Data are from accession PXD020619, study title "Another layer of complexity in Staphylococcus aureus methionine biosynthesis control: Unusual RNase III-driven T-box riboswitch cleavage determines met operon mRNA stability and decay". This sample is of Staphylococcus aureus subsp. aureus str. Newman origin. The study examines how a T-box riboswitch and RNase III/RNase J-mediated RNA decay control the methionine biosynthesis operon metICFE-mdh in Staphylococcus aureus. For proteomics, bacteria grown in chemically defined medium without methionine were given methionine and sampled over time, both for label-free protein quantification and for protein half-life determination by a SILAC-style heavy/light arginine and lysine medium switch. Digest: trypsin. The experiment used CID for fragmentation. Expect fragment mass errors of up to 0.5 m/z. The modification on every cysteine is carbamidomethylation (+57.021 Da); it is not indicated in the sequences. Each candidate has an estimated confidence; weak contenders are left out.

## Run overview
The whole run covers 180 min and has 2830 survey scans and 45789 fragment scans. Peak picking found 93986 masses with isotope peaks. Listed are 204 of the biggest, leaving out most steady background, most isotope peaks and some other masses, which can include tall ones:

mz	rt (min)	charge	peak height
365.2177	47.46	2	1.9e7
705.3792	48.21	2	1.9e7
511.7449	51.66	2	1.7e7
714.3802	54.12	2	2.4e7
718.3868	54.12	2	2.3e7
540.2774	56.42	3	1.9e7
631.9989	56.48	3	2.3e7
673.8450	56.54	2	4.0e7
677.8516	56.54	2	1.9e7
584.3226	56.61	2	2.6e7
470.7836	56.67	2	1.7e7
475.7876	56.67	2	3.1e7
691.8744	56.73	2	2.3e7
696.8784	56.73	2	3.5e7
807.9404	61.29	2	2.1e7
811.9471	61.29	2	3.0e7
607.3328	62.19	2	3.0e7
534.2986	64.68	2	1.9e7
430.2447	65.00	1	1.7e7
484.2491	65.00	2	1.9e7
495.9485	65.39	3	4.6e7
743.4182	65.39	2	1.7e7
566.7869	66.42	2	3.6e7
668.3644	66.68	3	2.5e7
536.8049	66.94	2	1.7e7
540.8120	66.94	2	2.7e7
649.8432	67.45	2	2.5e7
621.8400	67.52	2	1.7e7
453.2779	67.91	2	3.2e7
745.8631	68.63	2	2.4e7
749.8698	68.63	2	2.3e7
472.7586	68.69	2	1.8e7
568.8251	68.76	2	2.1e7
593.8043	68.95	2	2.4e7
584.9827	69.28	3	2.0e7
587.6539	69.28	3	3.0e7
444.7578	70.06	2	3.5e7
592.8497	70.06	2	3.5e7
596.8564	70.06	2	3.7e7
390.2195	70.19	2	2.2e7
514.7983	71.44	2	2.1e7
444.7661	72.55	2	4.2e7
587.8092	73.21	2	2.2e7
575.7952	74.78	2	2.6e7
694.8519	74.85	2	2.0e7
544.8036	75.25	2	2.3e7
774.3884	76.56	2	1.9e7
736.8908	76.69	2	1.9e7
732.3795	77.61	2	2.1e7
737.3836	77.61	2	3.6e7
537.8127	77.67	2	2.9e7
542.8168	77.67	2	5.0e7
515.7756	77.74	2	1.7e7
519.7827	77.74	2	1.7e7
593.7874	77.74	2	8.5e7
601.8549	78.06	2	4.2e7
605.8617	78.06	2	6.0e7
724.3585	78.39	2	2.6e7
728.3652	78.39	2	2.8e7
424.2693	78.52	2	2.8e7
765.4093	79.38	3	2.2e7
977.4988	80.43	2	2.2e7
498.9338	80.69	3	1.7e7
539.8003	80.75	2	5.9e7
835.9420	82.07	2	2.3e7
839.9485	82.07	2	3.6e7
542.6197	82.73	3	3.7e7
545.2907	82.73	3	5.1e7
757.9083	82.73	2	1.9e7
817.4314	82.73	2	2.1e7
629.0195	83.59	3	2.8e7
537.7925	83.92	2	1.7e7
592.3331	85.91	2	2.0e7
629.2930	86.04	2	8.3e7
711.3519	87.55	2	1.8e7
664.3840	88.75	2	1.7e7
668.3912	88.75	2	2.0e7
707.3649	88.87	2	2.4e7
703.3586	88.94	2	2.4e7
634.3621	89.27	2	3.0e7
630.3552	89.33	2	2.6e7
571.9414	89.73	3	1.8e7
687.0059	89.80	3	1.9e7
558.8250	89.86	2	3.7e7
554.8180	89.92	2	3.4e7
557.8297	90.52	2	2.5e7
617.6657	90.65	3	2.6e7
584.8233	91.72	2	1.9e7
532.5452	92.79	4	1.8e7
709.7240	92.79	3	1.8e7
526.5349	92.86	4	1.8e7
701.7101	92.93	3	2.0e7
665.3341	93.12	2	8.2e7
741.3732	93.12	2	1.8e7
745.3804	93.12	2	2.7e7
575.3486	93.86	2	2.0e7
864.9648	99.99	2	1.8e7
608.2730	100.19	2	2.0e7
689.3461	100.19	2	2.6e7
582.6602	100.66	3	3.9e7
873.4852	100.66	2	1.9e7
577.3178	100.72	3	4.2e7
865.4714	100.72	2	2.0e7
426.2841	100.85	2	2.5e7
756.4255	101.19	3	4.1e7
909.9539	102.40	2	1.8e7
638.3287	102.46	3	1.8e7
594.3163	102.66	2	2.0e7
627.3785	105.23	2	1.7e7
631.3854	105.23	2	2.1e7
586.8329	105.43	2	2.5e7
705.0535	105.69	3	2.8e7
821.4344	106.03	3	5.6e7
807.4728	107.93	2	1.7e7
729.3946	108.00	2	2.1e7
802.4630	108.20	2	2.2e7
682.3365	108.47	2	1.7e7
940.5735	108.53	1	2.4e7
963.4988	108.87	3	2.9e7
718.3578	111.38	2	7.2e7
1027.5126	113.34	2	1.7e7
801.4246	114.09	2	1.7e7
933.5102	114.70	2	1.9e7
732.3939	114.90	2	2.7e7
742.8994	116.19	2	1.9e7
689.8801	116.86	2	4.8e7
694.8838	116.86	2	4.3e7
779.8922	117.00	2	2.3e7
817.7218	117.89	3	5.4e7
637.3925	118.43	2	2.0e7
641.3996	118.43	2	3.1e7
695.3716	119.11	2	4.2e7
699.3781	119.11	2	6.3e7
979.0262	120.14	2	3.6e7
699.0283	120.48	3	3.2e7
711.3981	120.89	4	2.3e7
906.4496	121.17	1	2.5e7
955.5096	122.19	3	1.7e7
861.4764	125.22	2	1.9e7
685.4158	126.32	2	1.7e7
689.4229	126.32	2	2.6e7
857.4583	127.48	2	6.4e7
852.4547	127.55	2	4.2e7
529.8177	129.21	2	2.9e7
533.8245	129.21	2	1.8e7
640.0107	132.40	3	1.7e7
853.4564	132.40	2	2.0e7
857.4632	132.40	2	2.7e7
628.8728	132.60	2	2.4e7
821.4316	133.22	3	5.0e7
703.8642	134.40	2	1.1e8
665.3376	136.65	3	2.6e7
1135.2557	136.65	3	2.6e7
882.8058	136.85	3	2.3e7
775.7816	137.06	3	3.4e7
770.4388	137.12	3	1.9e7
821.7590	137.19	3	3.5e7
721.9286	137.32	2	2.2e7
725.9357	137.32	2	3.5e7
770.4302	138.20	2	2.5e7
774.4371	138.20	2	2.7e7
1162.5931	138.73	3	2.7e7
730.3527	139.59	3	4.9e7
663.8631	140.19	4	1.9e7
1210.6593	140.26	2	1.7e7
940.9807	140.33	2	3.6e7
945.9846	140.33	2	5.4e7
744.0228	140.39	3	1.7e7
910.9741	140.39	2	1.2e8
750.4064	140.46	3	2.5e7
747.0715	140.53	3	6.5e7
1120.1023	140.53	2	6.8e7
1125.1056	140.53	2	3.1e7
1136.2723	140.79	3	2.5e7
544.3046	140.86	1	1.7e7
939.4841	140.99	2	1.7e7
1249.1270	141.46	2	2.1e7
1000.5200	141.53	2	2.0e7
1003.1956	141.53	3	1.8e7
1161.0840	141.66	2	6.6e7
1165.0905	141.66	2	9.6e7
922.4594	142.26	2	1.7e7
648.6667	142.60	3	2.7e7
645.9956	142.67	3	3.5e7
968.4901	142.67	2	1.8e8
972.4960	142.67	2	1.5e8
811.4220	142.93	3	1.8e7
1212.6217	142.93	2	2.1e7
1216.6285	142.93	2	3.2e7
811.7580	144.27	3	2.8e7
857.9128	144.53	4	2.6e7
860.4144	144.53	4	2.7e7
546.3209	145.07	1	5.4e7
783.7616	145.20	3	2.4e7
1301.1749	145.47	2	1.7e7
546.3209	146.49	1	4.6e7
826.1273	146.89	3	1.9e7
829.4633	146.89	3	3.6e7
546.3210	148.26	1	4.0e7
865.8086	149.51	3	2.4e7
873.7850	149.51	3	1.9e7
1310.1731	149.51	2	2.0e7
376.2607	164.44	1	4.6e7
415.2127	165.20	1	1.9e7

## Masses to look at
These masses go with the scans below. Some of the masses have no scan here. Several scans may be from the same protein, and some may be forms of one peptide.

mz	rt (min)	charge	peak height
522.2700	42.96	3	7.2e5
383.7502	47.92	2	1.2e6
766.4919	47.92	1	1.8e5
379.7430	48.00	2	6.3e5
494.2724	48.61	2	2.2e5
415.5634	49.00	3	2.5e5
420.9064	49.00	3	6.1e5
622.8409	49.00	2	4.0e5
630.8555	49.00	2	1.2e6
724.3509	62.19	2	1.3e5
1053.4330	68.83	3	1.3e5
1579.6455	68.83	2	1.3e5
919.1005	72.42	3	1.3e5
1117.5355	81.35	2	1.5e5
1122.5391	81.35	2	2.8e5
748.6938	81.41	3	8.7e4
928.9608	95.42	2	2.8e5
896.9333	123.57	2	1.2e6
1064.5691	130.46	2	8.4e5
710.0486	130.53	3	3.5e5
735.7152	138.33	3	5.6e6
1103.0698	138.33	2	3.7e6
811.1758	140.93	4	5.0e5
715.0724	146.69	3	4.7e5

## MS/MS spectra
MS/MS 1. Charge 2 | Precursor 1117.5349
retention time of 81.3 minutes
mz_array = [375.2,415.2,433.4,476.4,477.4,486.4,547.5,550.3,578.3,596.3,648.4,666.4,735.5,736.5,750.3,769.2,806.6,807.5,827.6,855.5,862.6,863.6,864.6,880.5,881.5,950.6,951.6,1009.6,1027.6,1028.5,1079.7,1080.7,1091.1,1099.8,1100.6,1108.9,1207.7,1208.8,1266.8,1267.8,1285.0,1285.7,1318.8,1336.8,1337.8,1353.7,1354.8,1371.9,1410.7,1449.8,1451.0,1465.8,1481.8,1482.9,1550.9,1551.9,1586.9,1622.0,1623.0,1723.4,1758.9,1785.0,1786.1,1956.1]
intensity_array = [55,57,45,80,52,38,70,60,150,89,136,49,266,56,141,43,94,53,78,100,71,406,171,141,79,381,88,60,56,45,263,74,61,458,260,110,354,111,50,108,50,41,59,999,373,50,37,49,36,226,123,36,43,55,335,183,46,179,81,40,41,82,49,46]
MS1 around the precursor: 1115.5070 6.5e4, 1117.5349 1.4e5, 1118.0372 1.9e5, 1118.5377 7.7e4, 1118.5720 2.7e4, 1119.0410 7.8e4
Best match: QGYTYATIEQESGASTATISR, 0.99
From: Uncharacterized protein (NWMN_1845, A0A0H3K9F0)
Interpreted peaks:
| m/z | ion |
|---|---|
| 1336.8 | y(13) |
| 863.6 | y(9) |
| 950.6 | y(10) |
| 1337.8 | y(13) 13C |
| 1207.7 | y(12) |
| 1550.9 | y(15) |
| 735.5 | y(7) |
| 1079.7 | y(11) |
| 1449.8 | y(14) |
| 1551.9 | y(15) 13C |
| 1622.0 | y(16) |
| 864.6 | y(9) 13C |
| 880.5 | b(8)-H2O |
| 648.4 | y(6) |
| 1451.0 | y(14) 13C |
| 1208.8 | y(12) 13C |
| 1108.9 | parent-H2O^2 |
| 1267.8 | b(11)-NH3 |
| 806.6 | y(8) |
| 596.3 | b(5)-NH3 |
| 951.6 | y(10) 13C |
| 1785.0 | y(17) |
| 1623.0 | y(16) 13C |
| 476.4 | y(4) |
| 1080.7 | y(11) 13C |
| 547.5 | y(5) |
| 1009.6 | b(9)-H2O |
| 1318.8 | y(13)-H2O |
| 1027.6 | b(9) |
| 736.5 | y(7) 13C |
| 375.2 | y(3) |
| 1482.9 | b(14)-NH3 |
| 807.5 | y(8) 13C |
| 1266.8 | b(11)-H2O |
| 1353.7 | b(12)-H2O |
| 1786.1 | y(17) 13C |
| 666.4 | b(6)-H2O |
| 1371.9 | b(12) |
| 1956.1 | b(19)-NH3 |
| 1586.9 | b(15) |
| 1028.5 | b(9) 13C |
| 433.4 | b(4)-NH3 |
| 1481.8 | b(14)-H2O |
| 1758.9 | b(17) |
| 1410.7 | b(13)-H2O |

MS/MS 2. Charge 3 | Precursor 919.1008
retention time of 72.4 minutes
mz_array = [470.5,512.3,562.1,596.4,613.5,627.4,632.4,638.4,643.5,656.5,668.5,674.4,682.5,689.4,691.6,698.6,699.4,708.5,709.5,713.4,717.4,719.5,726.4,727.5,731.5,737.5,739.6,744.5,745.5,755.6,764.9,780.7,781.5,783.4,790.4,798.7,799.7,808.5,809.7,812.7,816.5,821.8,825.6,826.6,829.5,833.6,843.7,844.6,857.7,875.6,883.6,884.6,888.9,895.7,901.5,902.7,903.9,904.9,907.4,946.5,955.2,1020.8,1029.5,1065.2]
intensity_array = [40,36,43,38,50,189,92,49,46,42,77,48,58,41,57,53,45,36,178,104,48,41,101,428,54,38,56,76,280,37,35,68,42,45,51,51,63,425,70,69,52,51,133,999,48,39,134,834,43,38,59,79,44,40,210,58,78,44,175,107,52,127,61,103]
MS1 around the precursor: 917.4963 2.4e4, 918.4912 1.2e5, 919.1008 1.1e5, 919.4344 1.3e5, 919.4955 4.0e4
Best match: TGGLGASYSTSSNNVQVTTTMAPSSNGR(+10), 0.45; or something else, 0.55
From: Staphylococcal secretory antigen ssaA2 (ssaA2, Q99RX4), if the peptide is right
Interpreted peaks:
| m/z | ion |
|---|---|
| 627.4 | y(6) |
| 843.7 | y(16)^2 |
| 1020.8 | b(21)-H2O^2 |
| 1065.2 | b(22)^2 |
| 829.5 | y(8) |

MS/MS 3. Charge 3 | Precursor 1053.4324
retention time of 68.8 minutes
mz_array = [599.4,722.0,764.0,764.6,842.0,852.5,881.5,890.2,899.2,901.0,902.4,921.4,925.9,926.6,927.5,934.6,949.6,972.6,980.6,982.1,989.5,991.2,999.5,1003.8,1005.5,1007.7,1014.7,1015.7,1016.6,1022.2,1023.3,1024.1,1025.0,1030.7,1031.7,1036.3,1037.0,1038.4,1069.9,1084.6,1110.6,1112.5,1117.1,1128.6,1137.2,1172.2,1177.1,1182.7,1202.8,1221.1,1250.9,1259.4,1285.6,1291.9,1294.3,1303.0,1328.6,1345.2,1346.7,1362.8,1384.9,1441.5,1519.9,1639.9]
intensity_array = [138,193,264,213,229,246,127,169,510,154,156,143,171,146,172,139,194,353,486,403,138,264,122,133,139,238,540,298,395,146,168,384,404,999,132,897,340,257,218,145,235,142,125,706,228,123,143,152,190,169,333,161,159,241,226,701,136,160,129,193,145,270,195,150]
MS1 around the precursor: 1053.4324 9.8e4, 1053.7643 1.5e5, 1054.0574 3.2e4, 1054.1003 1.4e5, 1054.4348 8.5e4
Best match: YNNYSNNNQSYNYNNYNSYNTNSYR(+10), 0.99
From: Staphylococcal secretory antigen ssaA2 (ssaA2, Q99RX4)
Interpreted peaks:
| m/z | ion |
|---|---|
| 1128.6 | y(9) |
| 1303.0 | y(21)^2 |
| 1014.7 | y(8) |
| 899.2 | y(14)^2 |
| 980.6 | y(15)^2 |
| 1024.1 | y(16)^2 |
| 1015.7 | y(8) 13C |
| 1441.5 | y(23)^2 |
| 852.5 | b(7)-H2O |
| 1291.9 | y(10) |
| 1110.6 | y(9)-H2O |
| 842.0 | y(13)^2 |
| 764.6 | y(6) |
| 1519.9 | y(12) |
| 1362.8 | b(22)^2 or b(11) |
| 927.5 | y(7) |
| 1259.4 | y(20)^2 |
| 1639.9 | b(13) |
| 1084.6 | a(9) |
| 1112.5 | b(9) |
| 934.6 | b(15)^2 |

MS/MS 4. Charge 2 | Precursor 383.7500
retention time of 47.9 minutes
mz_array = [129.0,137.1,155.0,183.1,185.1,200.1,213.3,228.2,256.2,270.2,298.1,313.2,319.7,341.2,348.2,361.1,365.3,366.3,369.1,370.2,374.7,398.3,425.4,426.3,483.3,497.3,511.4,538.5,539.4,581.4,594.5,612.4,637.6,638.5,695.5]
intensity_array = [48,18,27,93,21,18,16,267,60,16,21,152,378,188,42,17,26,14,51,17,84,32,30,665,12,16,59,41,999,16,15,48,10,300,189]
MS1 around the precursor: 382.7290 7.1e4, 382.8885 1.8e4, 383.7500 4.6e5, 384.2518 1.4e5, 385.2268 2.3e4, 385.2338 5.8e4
Best match: AGVIGLTK(+8), 0.99
From: 3-oxoacyl-[acyl-carrier-protein] reductase FabG (fabG, P0A0H9)
Interpreted peaks:
| m/z | ion |
|---|---|
| 539.4 | y(5) |
| 426.3 | y(4) |
| 319.7 | y(6)^2 |
| 638.5 | y(6) |
| 228.2 | b(3) |
| 695.5 | y(7) |
| 341.2 | b(4) |
| 313.2 | a(4) |
| 374.7 | parent-H2O^2 |
| 256.2 | y(2) |
| 511.4 | b(6) |
| 369.1 | y(3) |
| 129.0 | b(2) |
| 612.4 | b(7) |
| 348.2 | y(7)^2 |
| 398.3 | b(5) |
| 155.0 | y(1) |
| 370.2 | y(3) 13C |

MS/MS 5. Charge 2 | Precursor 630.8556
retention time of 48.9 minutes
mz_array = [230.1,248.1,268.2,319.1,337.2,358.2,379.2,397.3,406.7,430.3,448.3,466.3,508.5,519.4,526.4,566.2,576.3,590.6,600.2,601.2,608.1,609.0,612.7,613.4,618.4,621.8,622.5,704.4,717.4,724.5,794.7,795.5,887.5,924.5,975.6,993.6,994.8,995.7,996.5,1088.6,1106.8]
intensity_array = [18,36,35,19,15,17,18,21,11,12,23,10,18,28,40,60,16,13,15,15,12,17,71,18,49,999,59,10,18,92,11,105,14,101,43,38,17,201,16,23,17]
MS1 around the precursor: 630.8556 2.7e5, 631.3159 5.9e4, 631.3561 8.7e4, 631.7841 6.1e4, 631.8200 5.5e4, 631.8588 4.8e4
Best match: EK(+8)AEAVVEEIK(+8), 0.99
From: 3-oxoacyl-[acyl-carrier-protein] reductase FabG (fabG, P0A0H9)
Interpreted peaks:
| m/z | ion |
|---|---|
| 621.8 | parent-H2O^2 |
| 995.7 | y(9) |
| 795.5 | y(7) |
| 924.5 | y(8) |
| 724.5 | y(6) |
| 618.4 | b(6)-H2O |
| 975.6 | b(9)-H2O |
| 526.4 | y(4) |
| 993.6 | b(9) |
| 248.1 | b(2)-H2O |
| 268.2 | y(2) |
| 519.4 | b(5)-H2O |
| 448.3 | b(4)-H2O |
| 1088.6 | b(10)-H2O |
| 397.3 | y(3) |
| 994.8 | b(9) 13C |
| 996.5 | y(9) 13C |

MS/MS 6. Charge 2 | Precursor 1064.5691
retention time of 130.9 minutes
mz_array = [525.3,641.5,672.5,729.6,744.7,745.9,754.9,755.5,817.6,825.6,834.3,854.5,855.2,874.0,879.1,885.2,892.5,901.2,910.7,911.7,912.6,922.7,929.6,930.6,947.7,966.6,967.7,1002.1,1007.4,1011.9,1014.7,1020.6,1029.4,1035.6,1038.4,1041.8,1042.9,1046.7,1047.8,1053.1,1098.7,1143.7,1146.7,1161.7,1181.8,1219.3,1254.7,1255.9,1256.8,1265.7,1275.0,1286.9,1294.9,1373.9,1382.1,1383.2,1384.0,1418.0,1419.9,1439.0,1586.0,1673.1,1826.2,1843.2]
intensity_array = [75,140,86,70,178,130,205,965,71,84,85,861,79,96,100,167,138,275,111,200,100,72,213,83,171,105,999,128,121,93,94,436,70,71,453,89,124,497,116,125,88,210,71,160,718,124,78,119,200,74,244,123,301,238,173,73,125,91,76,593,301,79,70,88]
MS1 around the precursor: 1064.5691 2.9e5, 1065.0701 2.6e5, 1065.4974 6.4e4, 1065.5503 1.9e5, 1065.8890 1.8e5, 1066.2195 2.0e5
Best match: EVVSQFGSLDVLVNNAGITR(+10), 0.99
From: 3-oxoacyl-[acyl-carrier-protein] reductase FabG (fabG, P0A0H9)
Interpreted peaks:
| m/z | ion |
|---|---|
| 967.7 | y(9) |
| 755.5 | y(7) |
| 854.5 | y(8) |
| 1181.8 | y(11) |
| 1439.0 | y(14) |
| 1294.9 | y(12) |
| 1586.0 | y(15) |
| 901.2 | y(17)^2 |
| 1275.0 | b(12) |
| 1373.9 | b(13) |
| 929.6 | b(9)-H2O |
| 1143.7 | b(11)-H2O |
| 1256.8 | b(12)-H2O |
| 947.7 | b(9) |
| 1161.7 | b(11) |
| 641.5 | y(6) |
| 1843.2 | b(18) |
| 672.5 | b(6)-H2O |
| 1673.1 | b(16) |
| 525.3 | b(5)-H2O |
| 817.6 | b(8)-NH3 |
| 729.6 | b(7)-H2O |
| 1826.2 | b(18)-NH3 |

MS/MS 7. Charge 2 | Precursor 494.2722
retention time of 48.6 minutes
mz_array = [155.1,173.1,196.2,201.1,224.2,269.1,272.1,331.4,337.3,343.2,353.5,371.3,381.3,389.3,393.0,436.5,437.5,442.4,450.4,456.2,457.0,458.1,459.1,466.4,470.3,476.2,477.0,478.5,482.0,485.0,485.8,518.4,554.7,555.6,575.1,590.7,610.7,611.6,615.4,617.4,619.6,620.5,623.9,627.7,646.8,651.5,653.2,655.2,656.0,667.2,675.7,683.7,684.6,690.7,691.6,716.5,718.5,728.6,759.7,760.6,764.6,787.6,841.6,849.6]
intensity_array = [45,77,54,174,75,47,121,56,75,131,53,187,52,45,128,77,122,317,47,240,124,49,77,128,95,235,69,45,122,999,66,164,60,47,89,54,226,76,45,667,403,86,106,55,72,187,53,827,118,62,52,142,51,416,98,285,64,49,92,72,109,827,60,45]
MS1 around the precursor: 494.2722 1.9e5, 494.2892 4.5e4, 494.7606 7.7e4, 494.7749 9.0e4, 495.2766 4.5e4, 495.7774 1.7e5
Best match: AEAVVEEIK, 0.99
From: 3-oxoacyl-[acyl-carrier-protein] reductase FabG (fabG, P0A0H9)
Interpreted peaks:
| m/z | ion |
|---|---|
| 485.0 | parent-H2O^2 |
| 787.6 | y(7) |
| 617.4 | y(5) |
| 716.5 | y(6) |
| 371.3 | b(4) |
| 201.1 | b(2) |
| 518.4 | y(4) |
| 343.2 | a(4) |
| 272.1 | b(3) |
| 470.3 | b(5) |
| 841.6 | b(8) |
| 728.6 | b(7) |
| 389.3 | y(3) |

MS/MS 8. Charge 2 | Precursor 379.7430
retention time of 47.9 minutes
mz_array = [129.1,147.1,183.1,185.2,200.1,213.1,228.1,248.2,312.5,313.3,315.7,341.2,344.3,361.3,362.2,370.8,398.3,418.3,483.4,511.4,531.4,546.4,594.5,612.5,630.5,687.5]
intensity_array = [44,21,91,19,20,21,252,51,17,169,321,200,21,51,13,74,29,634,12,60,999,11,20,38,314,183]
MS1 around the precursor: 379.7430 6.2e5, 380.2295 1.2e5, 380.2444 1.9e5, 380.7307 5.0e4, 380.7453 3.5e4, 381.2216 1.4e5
Against scan 4, the neutral mass is about 8.01 Da lighter. The peaks in common include that scan's b(2), b(3), b(4), b(5) and b(6). Moved by the same mass: that scan's y(1) to 147.1, y(2) to 248.2, y(3) to 361.3, y(4) to 418.3, y(5) to 531.4.
Best match: AGVIGLTK, 0.99
From: 3-oxoacyl-[acyl-carrier-protein] reductase FabG (fabG, P0A0H9)
Interpreted peaks:
| m/z | ion |
|---|---|
| 531.4 | y(5) |
| 418.3 | y(4) |
| 315.7 | y(6)^2 |
| 630.5 | y(6) |
| 228.1 | b(3) |
| 341.2 | b(4) |
| 687.5 | y(7) |
| 313.3 | a(4) |
| 370.8 | parent-H2O^2 |
| 511.4 | b(6) |
| 248.2 | y(2) |
| 361.3 | y(3) |
| 129.1 | b(2) |
| 398.3 | b(5) |
| 147.1 | y(1) |
| 200.1 | a(3) |
| 362.2 | y(3) 13C |

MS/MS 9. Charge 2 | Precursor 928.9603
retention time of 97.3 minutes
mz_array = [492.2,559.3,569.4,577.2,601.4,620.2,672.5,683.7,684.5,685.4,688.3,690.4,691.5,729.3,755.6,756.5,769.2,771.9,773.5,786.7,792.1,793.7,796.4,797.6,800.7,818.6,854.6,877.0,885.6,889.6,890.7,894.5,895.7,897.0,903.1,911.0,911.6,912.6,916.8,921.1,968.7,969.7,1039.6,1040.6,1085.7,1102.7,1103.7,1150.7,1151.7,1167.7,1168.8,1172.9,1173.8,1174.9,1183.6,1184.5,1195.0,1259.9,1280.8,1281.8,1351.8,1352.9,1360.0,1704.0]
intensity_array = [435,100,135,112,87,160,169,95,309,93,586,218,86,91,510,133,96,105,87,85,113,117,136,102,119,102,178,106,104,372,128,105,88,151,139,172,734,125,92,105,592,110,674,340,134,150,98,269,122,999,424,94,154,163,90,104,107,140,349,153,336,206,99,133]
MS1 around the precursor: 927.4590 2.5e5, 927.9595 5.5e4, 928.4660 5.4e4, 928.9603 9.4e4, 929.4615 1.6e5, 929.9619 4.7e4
Best match: GVDSFAIQANVADADEVK(+8), 0.99
From: 3-oxoacyl-[acyl-carrier-protein] reductase FabG (fabG, P0A0H9)
Interpreted peaks:
| m/z | ion |
|---|---|
| 1167.7 | y(11) |
| 1039.6 | y(10) |
| 968.7 | y(9) |
| 755.6 | y(7) |
| 1168.8 | y(11) 13C |
| 889.6 | b(9) |
| 1280.8 | y(12) |
| 1040.6 | y(10) 13C |
| 1351.8 | y(13) |
| 684.5 | y(6) |
| 1150.7 | y(11)-NH3 |
| 690.4 | b(7) |
| 1352.9 | y(13) 13C |
| 854.6 | y(8) |
| 672.5 | b(7)-H2O |
| 1173.8 | b(12) |
| 1281.8 | y(12) 13C |
| 1102.7 | b(11) |
| 569.4 | y(5) |
| 1085.7 | b(11)-NH3 |
| 756.5 | y(7) 13C |
| 890.7 | b(9) 13C |
| 1151.7 | y(11)-NH3 13C |
| 800.7 | b(8)-H2O |
| 793.7 | y(15)^2 |
| 969.7 | y(9) 13C |
| 818.6 | b(8) |
| 1103.7 | b(11) 13C |
| 685.4 | y(6) 13C |
| 691.5 | b(7) 13C |

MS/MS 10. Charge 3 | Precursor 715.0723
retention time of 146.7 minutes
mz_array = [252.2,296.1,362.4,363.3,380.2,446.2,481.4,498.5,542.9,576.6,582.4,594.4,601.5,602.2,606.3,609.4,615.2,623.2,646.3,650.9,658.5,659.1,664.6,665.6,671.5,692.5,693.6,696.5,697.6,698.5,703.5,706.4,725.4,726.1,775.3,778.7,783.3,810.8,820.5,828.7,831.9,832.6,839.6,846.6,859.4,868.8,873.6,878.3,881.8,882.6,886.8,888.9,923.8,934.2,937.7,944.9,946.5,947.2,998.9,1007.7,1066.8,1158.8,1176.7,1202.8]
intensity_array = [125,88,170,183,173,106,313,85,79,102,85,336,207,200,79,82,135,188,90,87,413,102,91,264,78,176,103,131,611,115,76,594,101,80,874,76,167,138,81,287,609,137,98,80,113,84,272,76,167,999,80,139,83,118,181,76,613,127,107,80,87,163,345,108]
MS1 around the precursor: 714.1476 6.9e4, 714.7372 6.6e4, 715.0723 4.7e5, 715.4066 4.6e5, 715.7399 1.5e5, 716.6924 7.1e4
Best match: K(+8)LEPQDIAEAVLYALTQPK(+8), 0.99
From: NAD-dependent epimerase/dehydratase (NWMN_2375, A0A0H3KAF8)
Interpreted peaks:
| m/z | ion |
|---|---|
| 882.6 | b(16)^2 |
| 775.3 | b(14)^2 |
| 946.5 | b(17)^2 |
| 831.9 | b(15)^2 |
| 658.5 | b(12)^2 |
| 594.4 | y(5) |
| 481.4 | y(4) |
| 828.7 | y(7) |
| 873.6 | b(16)-H2O^2 |
| 665.6 | y(6) |
| 602.2 | b(11)^2 |
| 363.3 | y(3)-NH3 |
| 937.7 | b(17)-H2O^2 |
| 380.2 | y(3) |
| 362.4 | b(3)-NH3 or y(3)-H2O |
| 832.6 | b(7) |
| 252.2 | y(2) |
| 1202.8 | b(11) |
| 576.6 | y(5)-H2O or a(5) |

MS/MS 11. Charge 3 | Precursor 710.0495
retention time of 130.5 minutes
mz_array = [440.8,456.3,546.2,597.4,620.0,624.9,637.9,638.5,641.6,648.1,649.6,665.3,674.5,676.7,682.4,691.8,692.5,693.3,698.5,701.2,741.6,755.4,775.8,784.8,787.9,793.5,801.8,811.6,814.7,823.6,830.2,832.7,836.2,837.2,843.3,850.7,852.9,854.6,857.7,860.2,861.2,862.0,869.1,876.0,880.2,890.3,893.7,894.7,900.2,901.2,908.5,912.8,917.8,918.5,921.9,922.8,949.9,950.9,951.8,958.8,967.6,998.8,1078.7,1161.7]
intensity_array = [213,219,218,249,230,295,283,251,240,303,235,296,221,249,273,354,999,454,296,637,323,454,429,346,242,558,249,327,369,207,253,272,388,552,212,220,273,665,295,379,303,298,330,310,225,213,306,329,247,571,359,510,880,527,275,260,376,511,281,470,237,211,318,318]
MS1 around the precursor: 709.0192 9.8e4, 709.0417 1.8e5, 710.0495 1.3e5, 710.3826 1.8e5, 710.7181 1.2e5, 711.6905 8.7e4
Same neutral mass as scan 6, at another charge and at about the same time. The peaks in common include that scan's b(11), y(6), y(7), y(8), y(9) and y(17)^2.
Best match: EVVSQFGSLDVLVNNAGITR(+10), 0.99
From: 3-oxoacyl-[acyl-carrier-protein] reductase FabG (fabG, P0A0H9)
Interpreted peaks:
| m/z | ion |
|---|---|
| 854.6 | y(8) |
| 901.2 | y(17)^2 |
| 793.5 | y(15)^2 |
| 837.2 | b(16)^2 |
| 950.9 | y(18)^2 |
| 755.4 | y(7) |
| 691.8 | y(13)^2 |
| 1161.7 | b(11) |
| 648.1 | y(12)^2 |
| 857.7 | y(16)^2 |
| 637.9 | b(12)^2 |
| 921.9 | b(18)^2 |
| 801.8 | b(15)^2 |
| 641.6 | y(6) |
| 967.6 | y(9) |
| 456.3 | y(4) |

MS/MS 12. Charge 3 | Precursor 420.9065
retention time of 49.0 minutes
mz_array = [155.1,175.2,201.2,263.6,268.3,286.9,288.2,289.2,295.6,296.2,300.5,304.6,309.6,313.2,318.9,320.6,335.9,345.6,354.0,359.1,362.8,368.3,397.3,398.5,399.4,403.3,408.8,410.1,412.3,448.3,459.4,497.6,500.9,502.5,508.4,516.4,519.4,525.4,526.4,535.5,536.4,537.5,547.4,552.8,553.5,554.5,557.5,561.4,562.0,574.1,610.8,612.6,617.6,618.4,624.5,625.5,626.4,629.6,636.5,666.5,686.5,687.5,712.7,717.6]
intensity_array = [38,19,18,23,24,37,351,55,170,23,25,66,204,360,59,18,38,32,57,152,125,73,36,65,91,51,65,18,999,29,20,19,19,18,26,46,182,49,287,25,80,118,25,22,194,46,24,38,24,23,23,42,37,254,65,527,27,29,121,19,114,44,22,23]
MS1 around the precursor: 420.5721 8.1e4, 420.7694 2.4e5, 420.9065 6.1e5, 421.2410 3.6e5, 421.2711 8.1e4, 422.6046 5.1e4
Same neutral mass as scan 5, in a different charge state and at about the same time. The peaks in common include that scan's y(2), y(3) and y(4).
Best match: EK(+8)AEAVVEEIK(+8), 0.99
From: 3-oxoacyl-[acyl-carrier-protein] reductase FabG (fabG, P0A0H9)
Interpreted peaks:
| m/z | ion |
|---|---|
| 625.5 | y(5) |
| 313.2 | y(5)^2 |
| 526.4 | y(4) |
| 618.4 | b(6)-H2O |
| 519.4 | b(5)-H2O |
| 362.8 | y(6)^2 |
| 636.5 | b(6) |
| 537.5 | b(5) |
| 398.5 | y(7)^2 |
| 397.3 | y(3) |
| 448.3 | b(4)-H2O |
| 626.4 | y(5) 13C |
| 268.3 | y(2) |

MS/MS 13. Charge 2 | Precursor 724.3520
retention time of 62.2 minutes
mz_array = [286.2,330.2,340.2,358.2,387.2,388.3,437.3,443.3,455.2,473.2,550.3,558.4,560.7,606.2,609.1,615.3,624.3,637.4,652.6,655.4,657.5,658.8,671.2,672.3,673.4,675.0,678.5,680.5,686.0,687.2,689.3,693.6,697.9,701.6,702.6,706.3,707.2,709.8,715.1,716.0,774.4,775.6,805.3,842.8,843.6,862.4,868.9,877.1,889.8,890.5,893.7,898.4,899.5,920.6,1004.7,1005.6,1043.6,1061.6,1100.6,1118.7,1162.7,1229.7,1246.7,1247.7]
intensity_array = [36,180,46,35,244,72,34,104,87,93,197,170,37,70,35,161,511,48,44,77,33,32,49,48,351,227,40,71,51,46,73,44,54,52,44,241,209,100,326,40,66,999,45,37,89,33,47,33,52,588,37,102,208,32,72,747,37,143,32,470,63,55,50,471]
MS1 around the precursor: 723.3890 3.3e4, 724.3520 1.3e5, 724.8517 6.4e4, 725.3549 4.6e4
Best match: TVELDDPQYTTR(+10), 0.99
From: Riboflavin biosynthesis protein RibD (ribD, A0A0H3K8V2)
Interpreted peaks:
| m/z | ion |
|---|---|
| 775.6 | y(6) |
| 1005.6 | y(8) |
| 890.5 | y(7) |
| 624.3 | y(10)^2 |
| 1247.7 | y(10) |
| 1118.7 | y(9) |
| 673.4 | b(6) |
| 715.1 | parent-H2O^2 |
| 387.2 | y(3) |
| 550.3 | y(4) |
| 330.2 | b(3) |
| 558.4 | b(5) |
| 1061.6 | b(9) |
| 443.3 | b(4) |
| 898.4 | b(8) |
| 655.4 | b(6)-H2O |
| 1162.7 | b(10) |
| 1229.7 | y(10)-H2O |
| 1246.7 | b(11)-NH3 |
| 678.5 | y(5) |
| 1043.6 | b(9)-H2O |
| 286.2 | y(2) |
| 1100.6 | y(9)-H2O |

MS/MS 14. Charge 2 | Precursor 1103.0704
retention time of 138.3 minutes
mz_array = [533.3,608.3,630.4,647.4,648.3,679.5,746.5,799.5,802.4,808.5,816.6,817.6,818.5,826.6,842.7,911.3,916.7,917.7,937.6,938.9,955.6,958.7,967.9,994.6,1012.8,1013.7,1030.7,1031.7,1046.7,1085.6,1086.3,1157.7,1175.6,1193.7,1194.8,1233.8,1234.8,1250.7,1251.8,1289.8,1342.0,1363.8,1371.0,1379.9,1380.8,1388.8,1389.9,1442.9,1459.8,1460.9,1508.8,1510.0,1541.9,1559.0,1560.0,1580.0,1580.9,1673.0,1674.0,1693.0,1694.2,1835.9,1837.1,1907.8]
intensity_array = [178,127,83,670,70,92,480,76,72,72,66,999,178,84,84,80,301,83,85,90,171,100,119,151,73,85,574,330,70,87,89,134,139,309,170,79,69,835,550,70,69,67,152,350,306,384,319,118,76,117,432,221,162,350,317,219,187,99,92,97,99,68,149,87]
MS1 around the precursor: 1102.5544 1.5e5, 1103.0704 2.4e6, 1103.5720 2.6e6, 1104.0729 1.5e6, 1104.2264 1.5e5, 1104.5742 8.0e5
Best match: SIALQLAEEGYNVAVNYAGSK(+8), 0.99
From: 3-oxoacyl-[acyl-carrier-protein] reductase FabG (fabG, P0A0H9)
Interpreted peaks:
| m/z | ion |
|---|---|
| 817.6 | y(8) |
| 1250.7 | y(12) |
| 647.4 | y(6) |
| 1030.7 | y(10) |
| 1251.8 | y(12) 13C |
| 746.5 | y(7) |
| 1508.8 | y(14) |
| 1388.8 | b(13) |
| 1559.0 | b(15) |
| 1379.9 | y(13) |
| 1031.7 | y(10) 13C |
| 1389.9 | b(13) 13C |
| 1560.0 | b(15) 13C |
| 1193.7 | y(11) |
| 1380.8 | y(13) 13C |
| 916.7 | y(9) |
| 1510.0 | y(14) 13C |
| 1580.0 | y(15) |
| 1580.9 | y(15) 13C |
| 818.5 | y(8) 13C |
| 533.3 | y(5) |
| 955.6 | b(9) |
| 1194.8 | y(11) 13C |
| 1541.9 | b(15)-NH3 |
| 994.6 | b(10)-H2O |
| 1175.6 | b(11) |
| 1157.7 | b(11)-H2O |
| 967.9 | y(18)^2 |
| 1442.9 | b(14)-NH3 |
| 958.7 | y(18)-H2O^2 |
| 1694.2 | y(16) 13C |
| 1673.0 | b(16) |
| 1693.0 | y(16) |
| 679.5 | b(7)-H2O |
| 1674.0 | b(16) 13C |
| 937.6 | b(9)-H2O |
| 1013.7 | y(10)-NH3 |
| 826.6 | b(8) |
| 630.4 | y(6)-NH3 |
| 917.7 | y(9) 13C |
| 911.3 | y(17)^2 |
| 1233.8 | y(12)-NH3 |
| 1459.8 | b(14) |
| 799.5 | y(8)-H2O |
| 808.5 | b(8)-H2O |
| 648.3 | y(6) 13C |
| 1289.8 | b(12) |
| 1234.8 | y(12)-NH3 13C |
| 1835.9 | b(17) |

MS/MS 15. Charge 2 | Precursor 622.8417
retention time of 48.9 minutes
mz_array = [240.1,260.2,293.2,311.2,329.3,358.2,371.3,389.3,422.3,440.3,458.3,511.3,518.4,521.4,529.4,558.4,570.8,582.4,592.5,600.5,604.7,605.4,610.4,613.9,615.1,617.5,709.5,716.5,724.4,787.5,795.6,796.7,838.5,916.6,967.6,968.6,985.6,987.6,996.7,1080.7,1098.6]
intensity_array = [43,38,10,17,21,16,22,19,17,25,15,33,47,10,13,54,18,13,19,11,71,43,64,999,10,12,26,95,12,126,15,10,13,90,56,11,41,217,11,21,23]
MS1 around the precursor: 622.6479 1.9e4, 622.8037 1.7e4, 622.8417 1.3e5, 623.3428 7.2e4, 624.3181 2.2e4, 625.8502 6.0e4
Compared with scan 7, this peptide measures about 257.14 Da heavier. Recurring here: that scan's y(3), y(4), y(6) and y(7). Shifted by that mass: scan 7's b(7) to 985.6 (b(9) here).
Best match: EKAEAVVEEIK, 0.99
From: 3-oxoacyl-[acyl-carrier-protein] reductase FabG (fabG, P0A0H9)
Interpreted peaks:
| m/z | ion |
|---|---|
| 613.9 | parent-H2O^2 |
| 987.6 | y(9) |
| 787.5 | y(7) |
| 716.5 | y(6) |
| 916.6 | y(8) |
| 610.4 | b(6)-H2O |
| 967.6 | b(9)-H2O |
| 558.4 | y(10)^2 |
| 518.4 | y(4) |
| 240.1 | b(2)-H2O |
| 985.6 | b(9) |
| 260.2 | y(2) |
| 511.3 | b(5)-H2O |
| 709.5 | b(7)-H2O |
| 440.3 | b(4)-H2O |
| 371.3 | y(3)-H2O |
| 1080.7 | b(10)-H2O |
| 329.3 | b(3) |
| 389.3 | y(3) |

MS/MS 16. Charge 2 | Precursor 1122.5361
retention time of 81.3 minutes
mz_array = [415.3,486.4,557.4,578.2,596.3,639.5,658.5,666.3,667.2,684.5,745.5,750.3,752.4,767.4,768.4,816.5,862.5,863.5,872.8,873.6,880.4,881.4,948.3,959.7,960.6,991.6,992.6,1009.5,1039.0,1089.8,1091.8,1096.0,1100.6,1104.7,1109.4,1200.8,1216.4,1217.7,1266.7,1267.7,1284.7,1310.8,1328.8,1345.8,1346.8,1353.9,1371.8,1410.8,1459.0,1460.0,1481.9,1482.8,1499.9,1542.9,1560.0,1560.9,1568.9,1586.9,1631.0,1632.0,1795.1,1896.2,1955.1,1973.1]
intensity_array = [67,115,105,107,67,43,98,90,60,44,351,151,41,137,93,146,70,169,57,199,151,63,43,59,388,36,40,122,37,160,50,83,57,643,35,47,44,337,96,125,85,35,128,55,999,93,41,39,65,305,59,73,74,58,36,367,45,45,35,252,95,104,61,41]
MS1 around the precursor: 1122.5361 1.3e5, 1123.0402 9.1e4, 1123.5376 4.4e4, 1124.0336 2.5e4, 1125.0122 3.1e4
Compared with scan 1, this peptide measures about 10.00 Da heavier. The peaks in common include scan 1's b(12) and b(15). Moved by the same mass: that scan's y(4) to 486.4, y(5) to 557.4, y(6) to 658.5, y(7) to 745.5, y(8) to 816.5.
Best match: QGYTYATIEQESGASTATISR(+10), 0.99
From: Uncharacterized protein (NWMN_1845, A0A0H3K9F0)
Interpreted peaks:
| m/z | ion |
|---|---|
| 1346.8 | y(13) |
| 960.6 | y(10) |
| 1560.9 | y(15) |
| 745.5 | y(7) |
| 1217.7 | y(12) |
| 1460.0 | y(14) |
| 1632.0 | y(16) |
| 873.6 | y(9) |
| 1089.8 | y(11) |
| 880.4 | b(8)-H2O |
| 816.5 | y(8) |
| 767.4 | b(7)-H2O |
| 1328.8 | y(13)-H2O |
| 1267.7 | b(11)-NH3 |
| 1009.5 | b(9)-H2O |
| 486.4 | y(4) |
| 557.4 | y(5) |
| 1896.2 | y(18) |
| 658.5 | y(6) |
| 1266.7 | b(11)-H2O |
| 1795.1 | y(17) |
| 1353.9 | b(12)-H2O |
| 666.3 | b(6)-H2O |
| 1284.7 | b(11) |
| 1499.9 | b(14) |
| 1482.8 | b(14)-NH3 |
| 596.3 | b(5)-NH3 |
| 1955.1 | b(19)-H2O |
| 1481.9 | b(14)-H2O |
| 1542.9 | y(15)-H2O |
| 1200.8 | y(12)-NH3 |
| 1568.9 | b(15)-H2O |
| 1586.9 | b(15) |
| 684.5 | b(6) |
| 1973.1 | b(19) |
| 1371.8 | b(12) |
| 1410.8 | b(13)-H2O |

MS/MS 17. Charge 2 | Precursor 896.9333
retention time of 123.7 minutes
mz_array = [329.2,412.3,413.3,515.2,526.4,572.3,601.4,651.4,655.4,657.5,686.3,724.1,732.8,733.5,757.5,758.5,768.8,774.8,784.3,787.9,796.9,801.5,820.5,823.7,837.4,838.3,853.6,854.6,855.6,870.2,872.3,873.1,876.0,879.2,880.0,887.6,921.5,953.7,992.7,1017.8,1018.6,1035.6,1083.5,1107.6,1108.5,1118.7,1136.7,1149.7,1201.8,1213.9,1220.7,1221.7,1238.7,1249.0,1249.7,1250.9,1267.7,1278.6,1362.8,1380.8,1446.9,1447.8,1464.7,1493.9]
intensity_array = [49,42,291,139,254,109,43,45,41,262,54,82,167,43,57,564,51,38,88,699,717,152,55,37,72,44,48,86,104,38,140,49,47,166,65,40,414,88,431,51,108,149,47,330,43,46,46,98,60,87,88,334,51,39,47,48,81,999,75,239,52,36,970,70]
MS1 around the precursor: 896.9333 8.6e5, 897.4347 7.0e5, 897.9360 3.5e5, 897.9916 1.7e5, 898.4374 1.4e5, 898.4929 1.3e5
Best match: SLQWGNDAYTMILDR(+10), 0.99
From: Uncharacterized protein (NWMN_1845, A0A0H3K9F0)
Interpreted peaks:
| m/z | ion |
|---|---|
| 1278.6 | y(11) |
| 1464.7 | y(12) |
| 796.9 | y(13)^2 |
| 787.9 | y(13)-H2O^2 |
| 758.5 | y(6) |
| 992.7 | y(8) |
| 921.5 | y(7) |
| 1221.7 | y(10) |
| 1107.6 | y(9) |
| 413.3 | y(3) |
| 657.5 | y(5) |
| 526.4 | y(4) |
| 1380.8 | b(12) |
| 732.8 | y(12)^2 |
| 801.5 | b(7) |
| 1035.6 | b(9) |
| 872.3 | b(8) |
| 515.2 | b(4) |
| 572.3 | b(5) |
| 1018.6 | b(9)-NH3 |
| 855.6 | b(8)-NH3 |
| 784.3 | b(7)-NH3 |
| 724.1 | y(12)-H2O^2 |
| 1267.7 | b(11) |
| 1362.8 | b(12)-H2O |
| 1493.9 | b(13) |
| 686.3 | b(6) |
| 1446.9 | y(12)-H2O |
| 329.2 | b(3) |
| 853.6 | y(14)^2 |
| 1249.7 | b(11)-H2O |
| 1136.7 | b(10) |
| 1118.7 | b(10)-H2O |

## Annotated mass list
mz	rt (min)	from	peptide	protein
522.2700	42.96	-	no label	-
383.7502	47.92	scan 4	AGVIGLTK(+8)	fabG
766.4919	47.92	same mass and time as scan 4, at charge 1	AGVIGLTK(+8)	fabG
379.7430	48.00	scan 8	AGVIGLTK	fabG
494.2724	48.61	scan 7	AEAVVEEIK	fabG
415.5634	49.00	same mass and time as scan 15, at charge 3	EKAEAVVEEIK	fabG
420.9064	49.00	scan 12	EK(+8)AEAVVEEIK(+8)	fabG
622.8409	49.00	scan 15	EKAEAVVEEIK	fabG
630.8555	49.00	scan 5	EK(+8)AEAVVEEIK(+8)	fabG
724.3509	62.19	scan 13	TVELDDPQYTTR(+10)	ribD
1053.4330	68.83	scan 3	YNNYSNNNQSYNYNNYNSYNTNSYR(+10)	ssaA2
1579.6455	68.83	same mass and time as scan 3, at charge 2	YNNYSNNNQSYNYNNYNSYNTNSYR(+10)	ssaA2
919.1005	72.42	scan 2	TGGLGASYSTSSNNVQVTTTMAPSSNGR(+10) (only a guess)	ssaA2, if the peptide is right
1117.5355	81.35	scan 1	QGYTYATIEQESGASTATISR	Uncharacterized protein (A0A0H3K9F0)
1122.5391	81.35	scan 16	QGYTYATIEQESGASTATISR(+10)	Uncharacterized protein (A0A0H3K9F0)
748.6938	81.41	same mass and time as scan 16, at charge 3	QGYTYATIEQESGASTATISR(+10)	Uncharacterized protein (A0A0H3K9F0)
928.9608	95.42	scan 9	GVDSFAIQANVADADEVK(+8)	fabG
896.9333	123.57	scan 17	SLQWGNDAYTMILDR(+10)	Uncharacterized protein (A0A0H3K9F0)
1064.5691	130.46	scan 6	EVVSQFGSLDVLVNNAGITR(+10)	fabG
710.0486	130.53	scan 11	EVVSQFGSLDVLVNNAGITR(+10)	fabG
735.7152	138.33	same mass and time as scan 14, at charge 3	SIALQLAEEGYNVAVNYAGSK(+8)	fabG
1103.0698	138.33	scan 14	SIALQLAEEGYNVAVNYAGSK(+8)	fabG
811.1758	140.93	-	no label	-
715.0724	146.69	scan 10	K(+8)LEPQDIAEAVLYALTQPK(+8)	NAD-dependent epimerase/dehydratase (A0A0H3KAF8)

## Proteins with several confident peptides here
- Scans 1, 16 and 17: 2 peptides of Uncharacterized protein (NWMN_1845, A0A0H3K9F0). These scans cover residues 55-75 and 79-93 of its 100 residues.
- Scans 4, 5, 6, 7, 8, 9, 11, 12, 14 and 15: 6 peptides of 3-oxoacyl-[acyl-carrier-protein] reductase FabG (fabG, P0A0H9). These scans cover residues 19-50, 53-70, 75-94 and 159-166 of its 246 residues.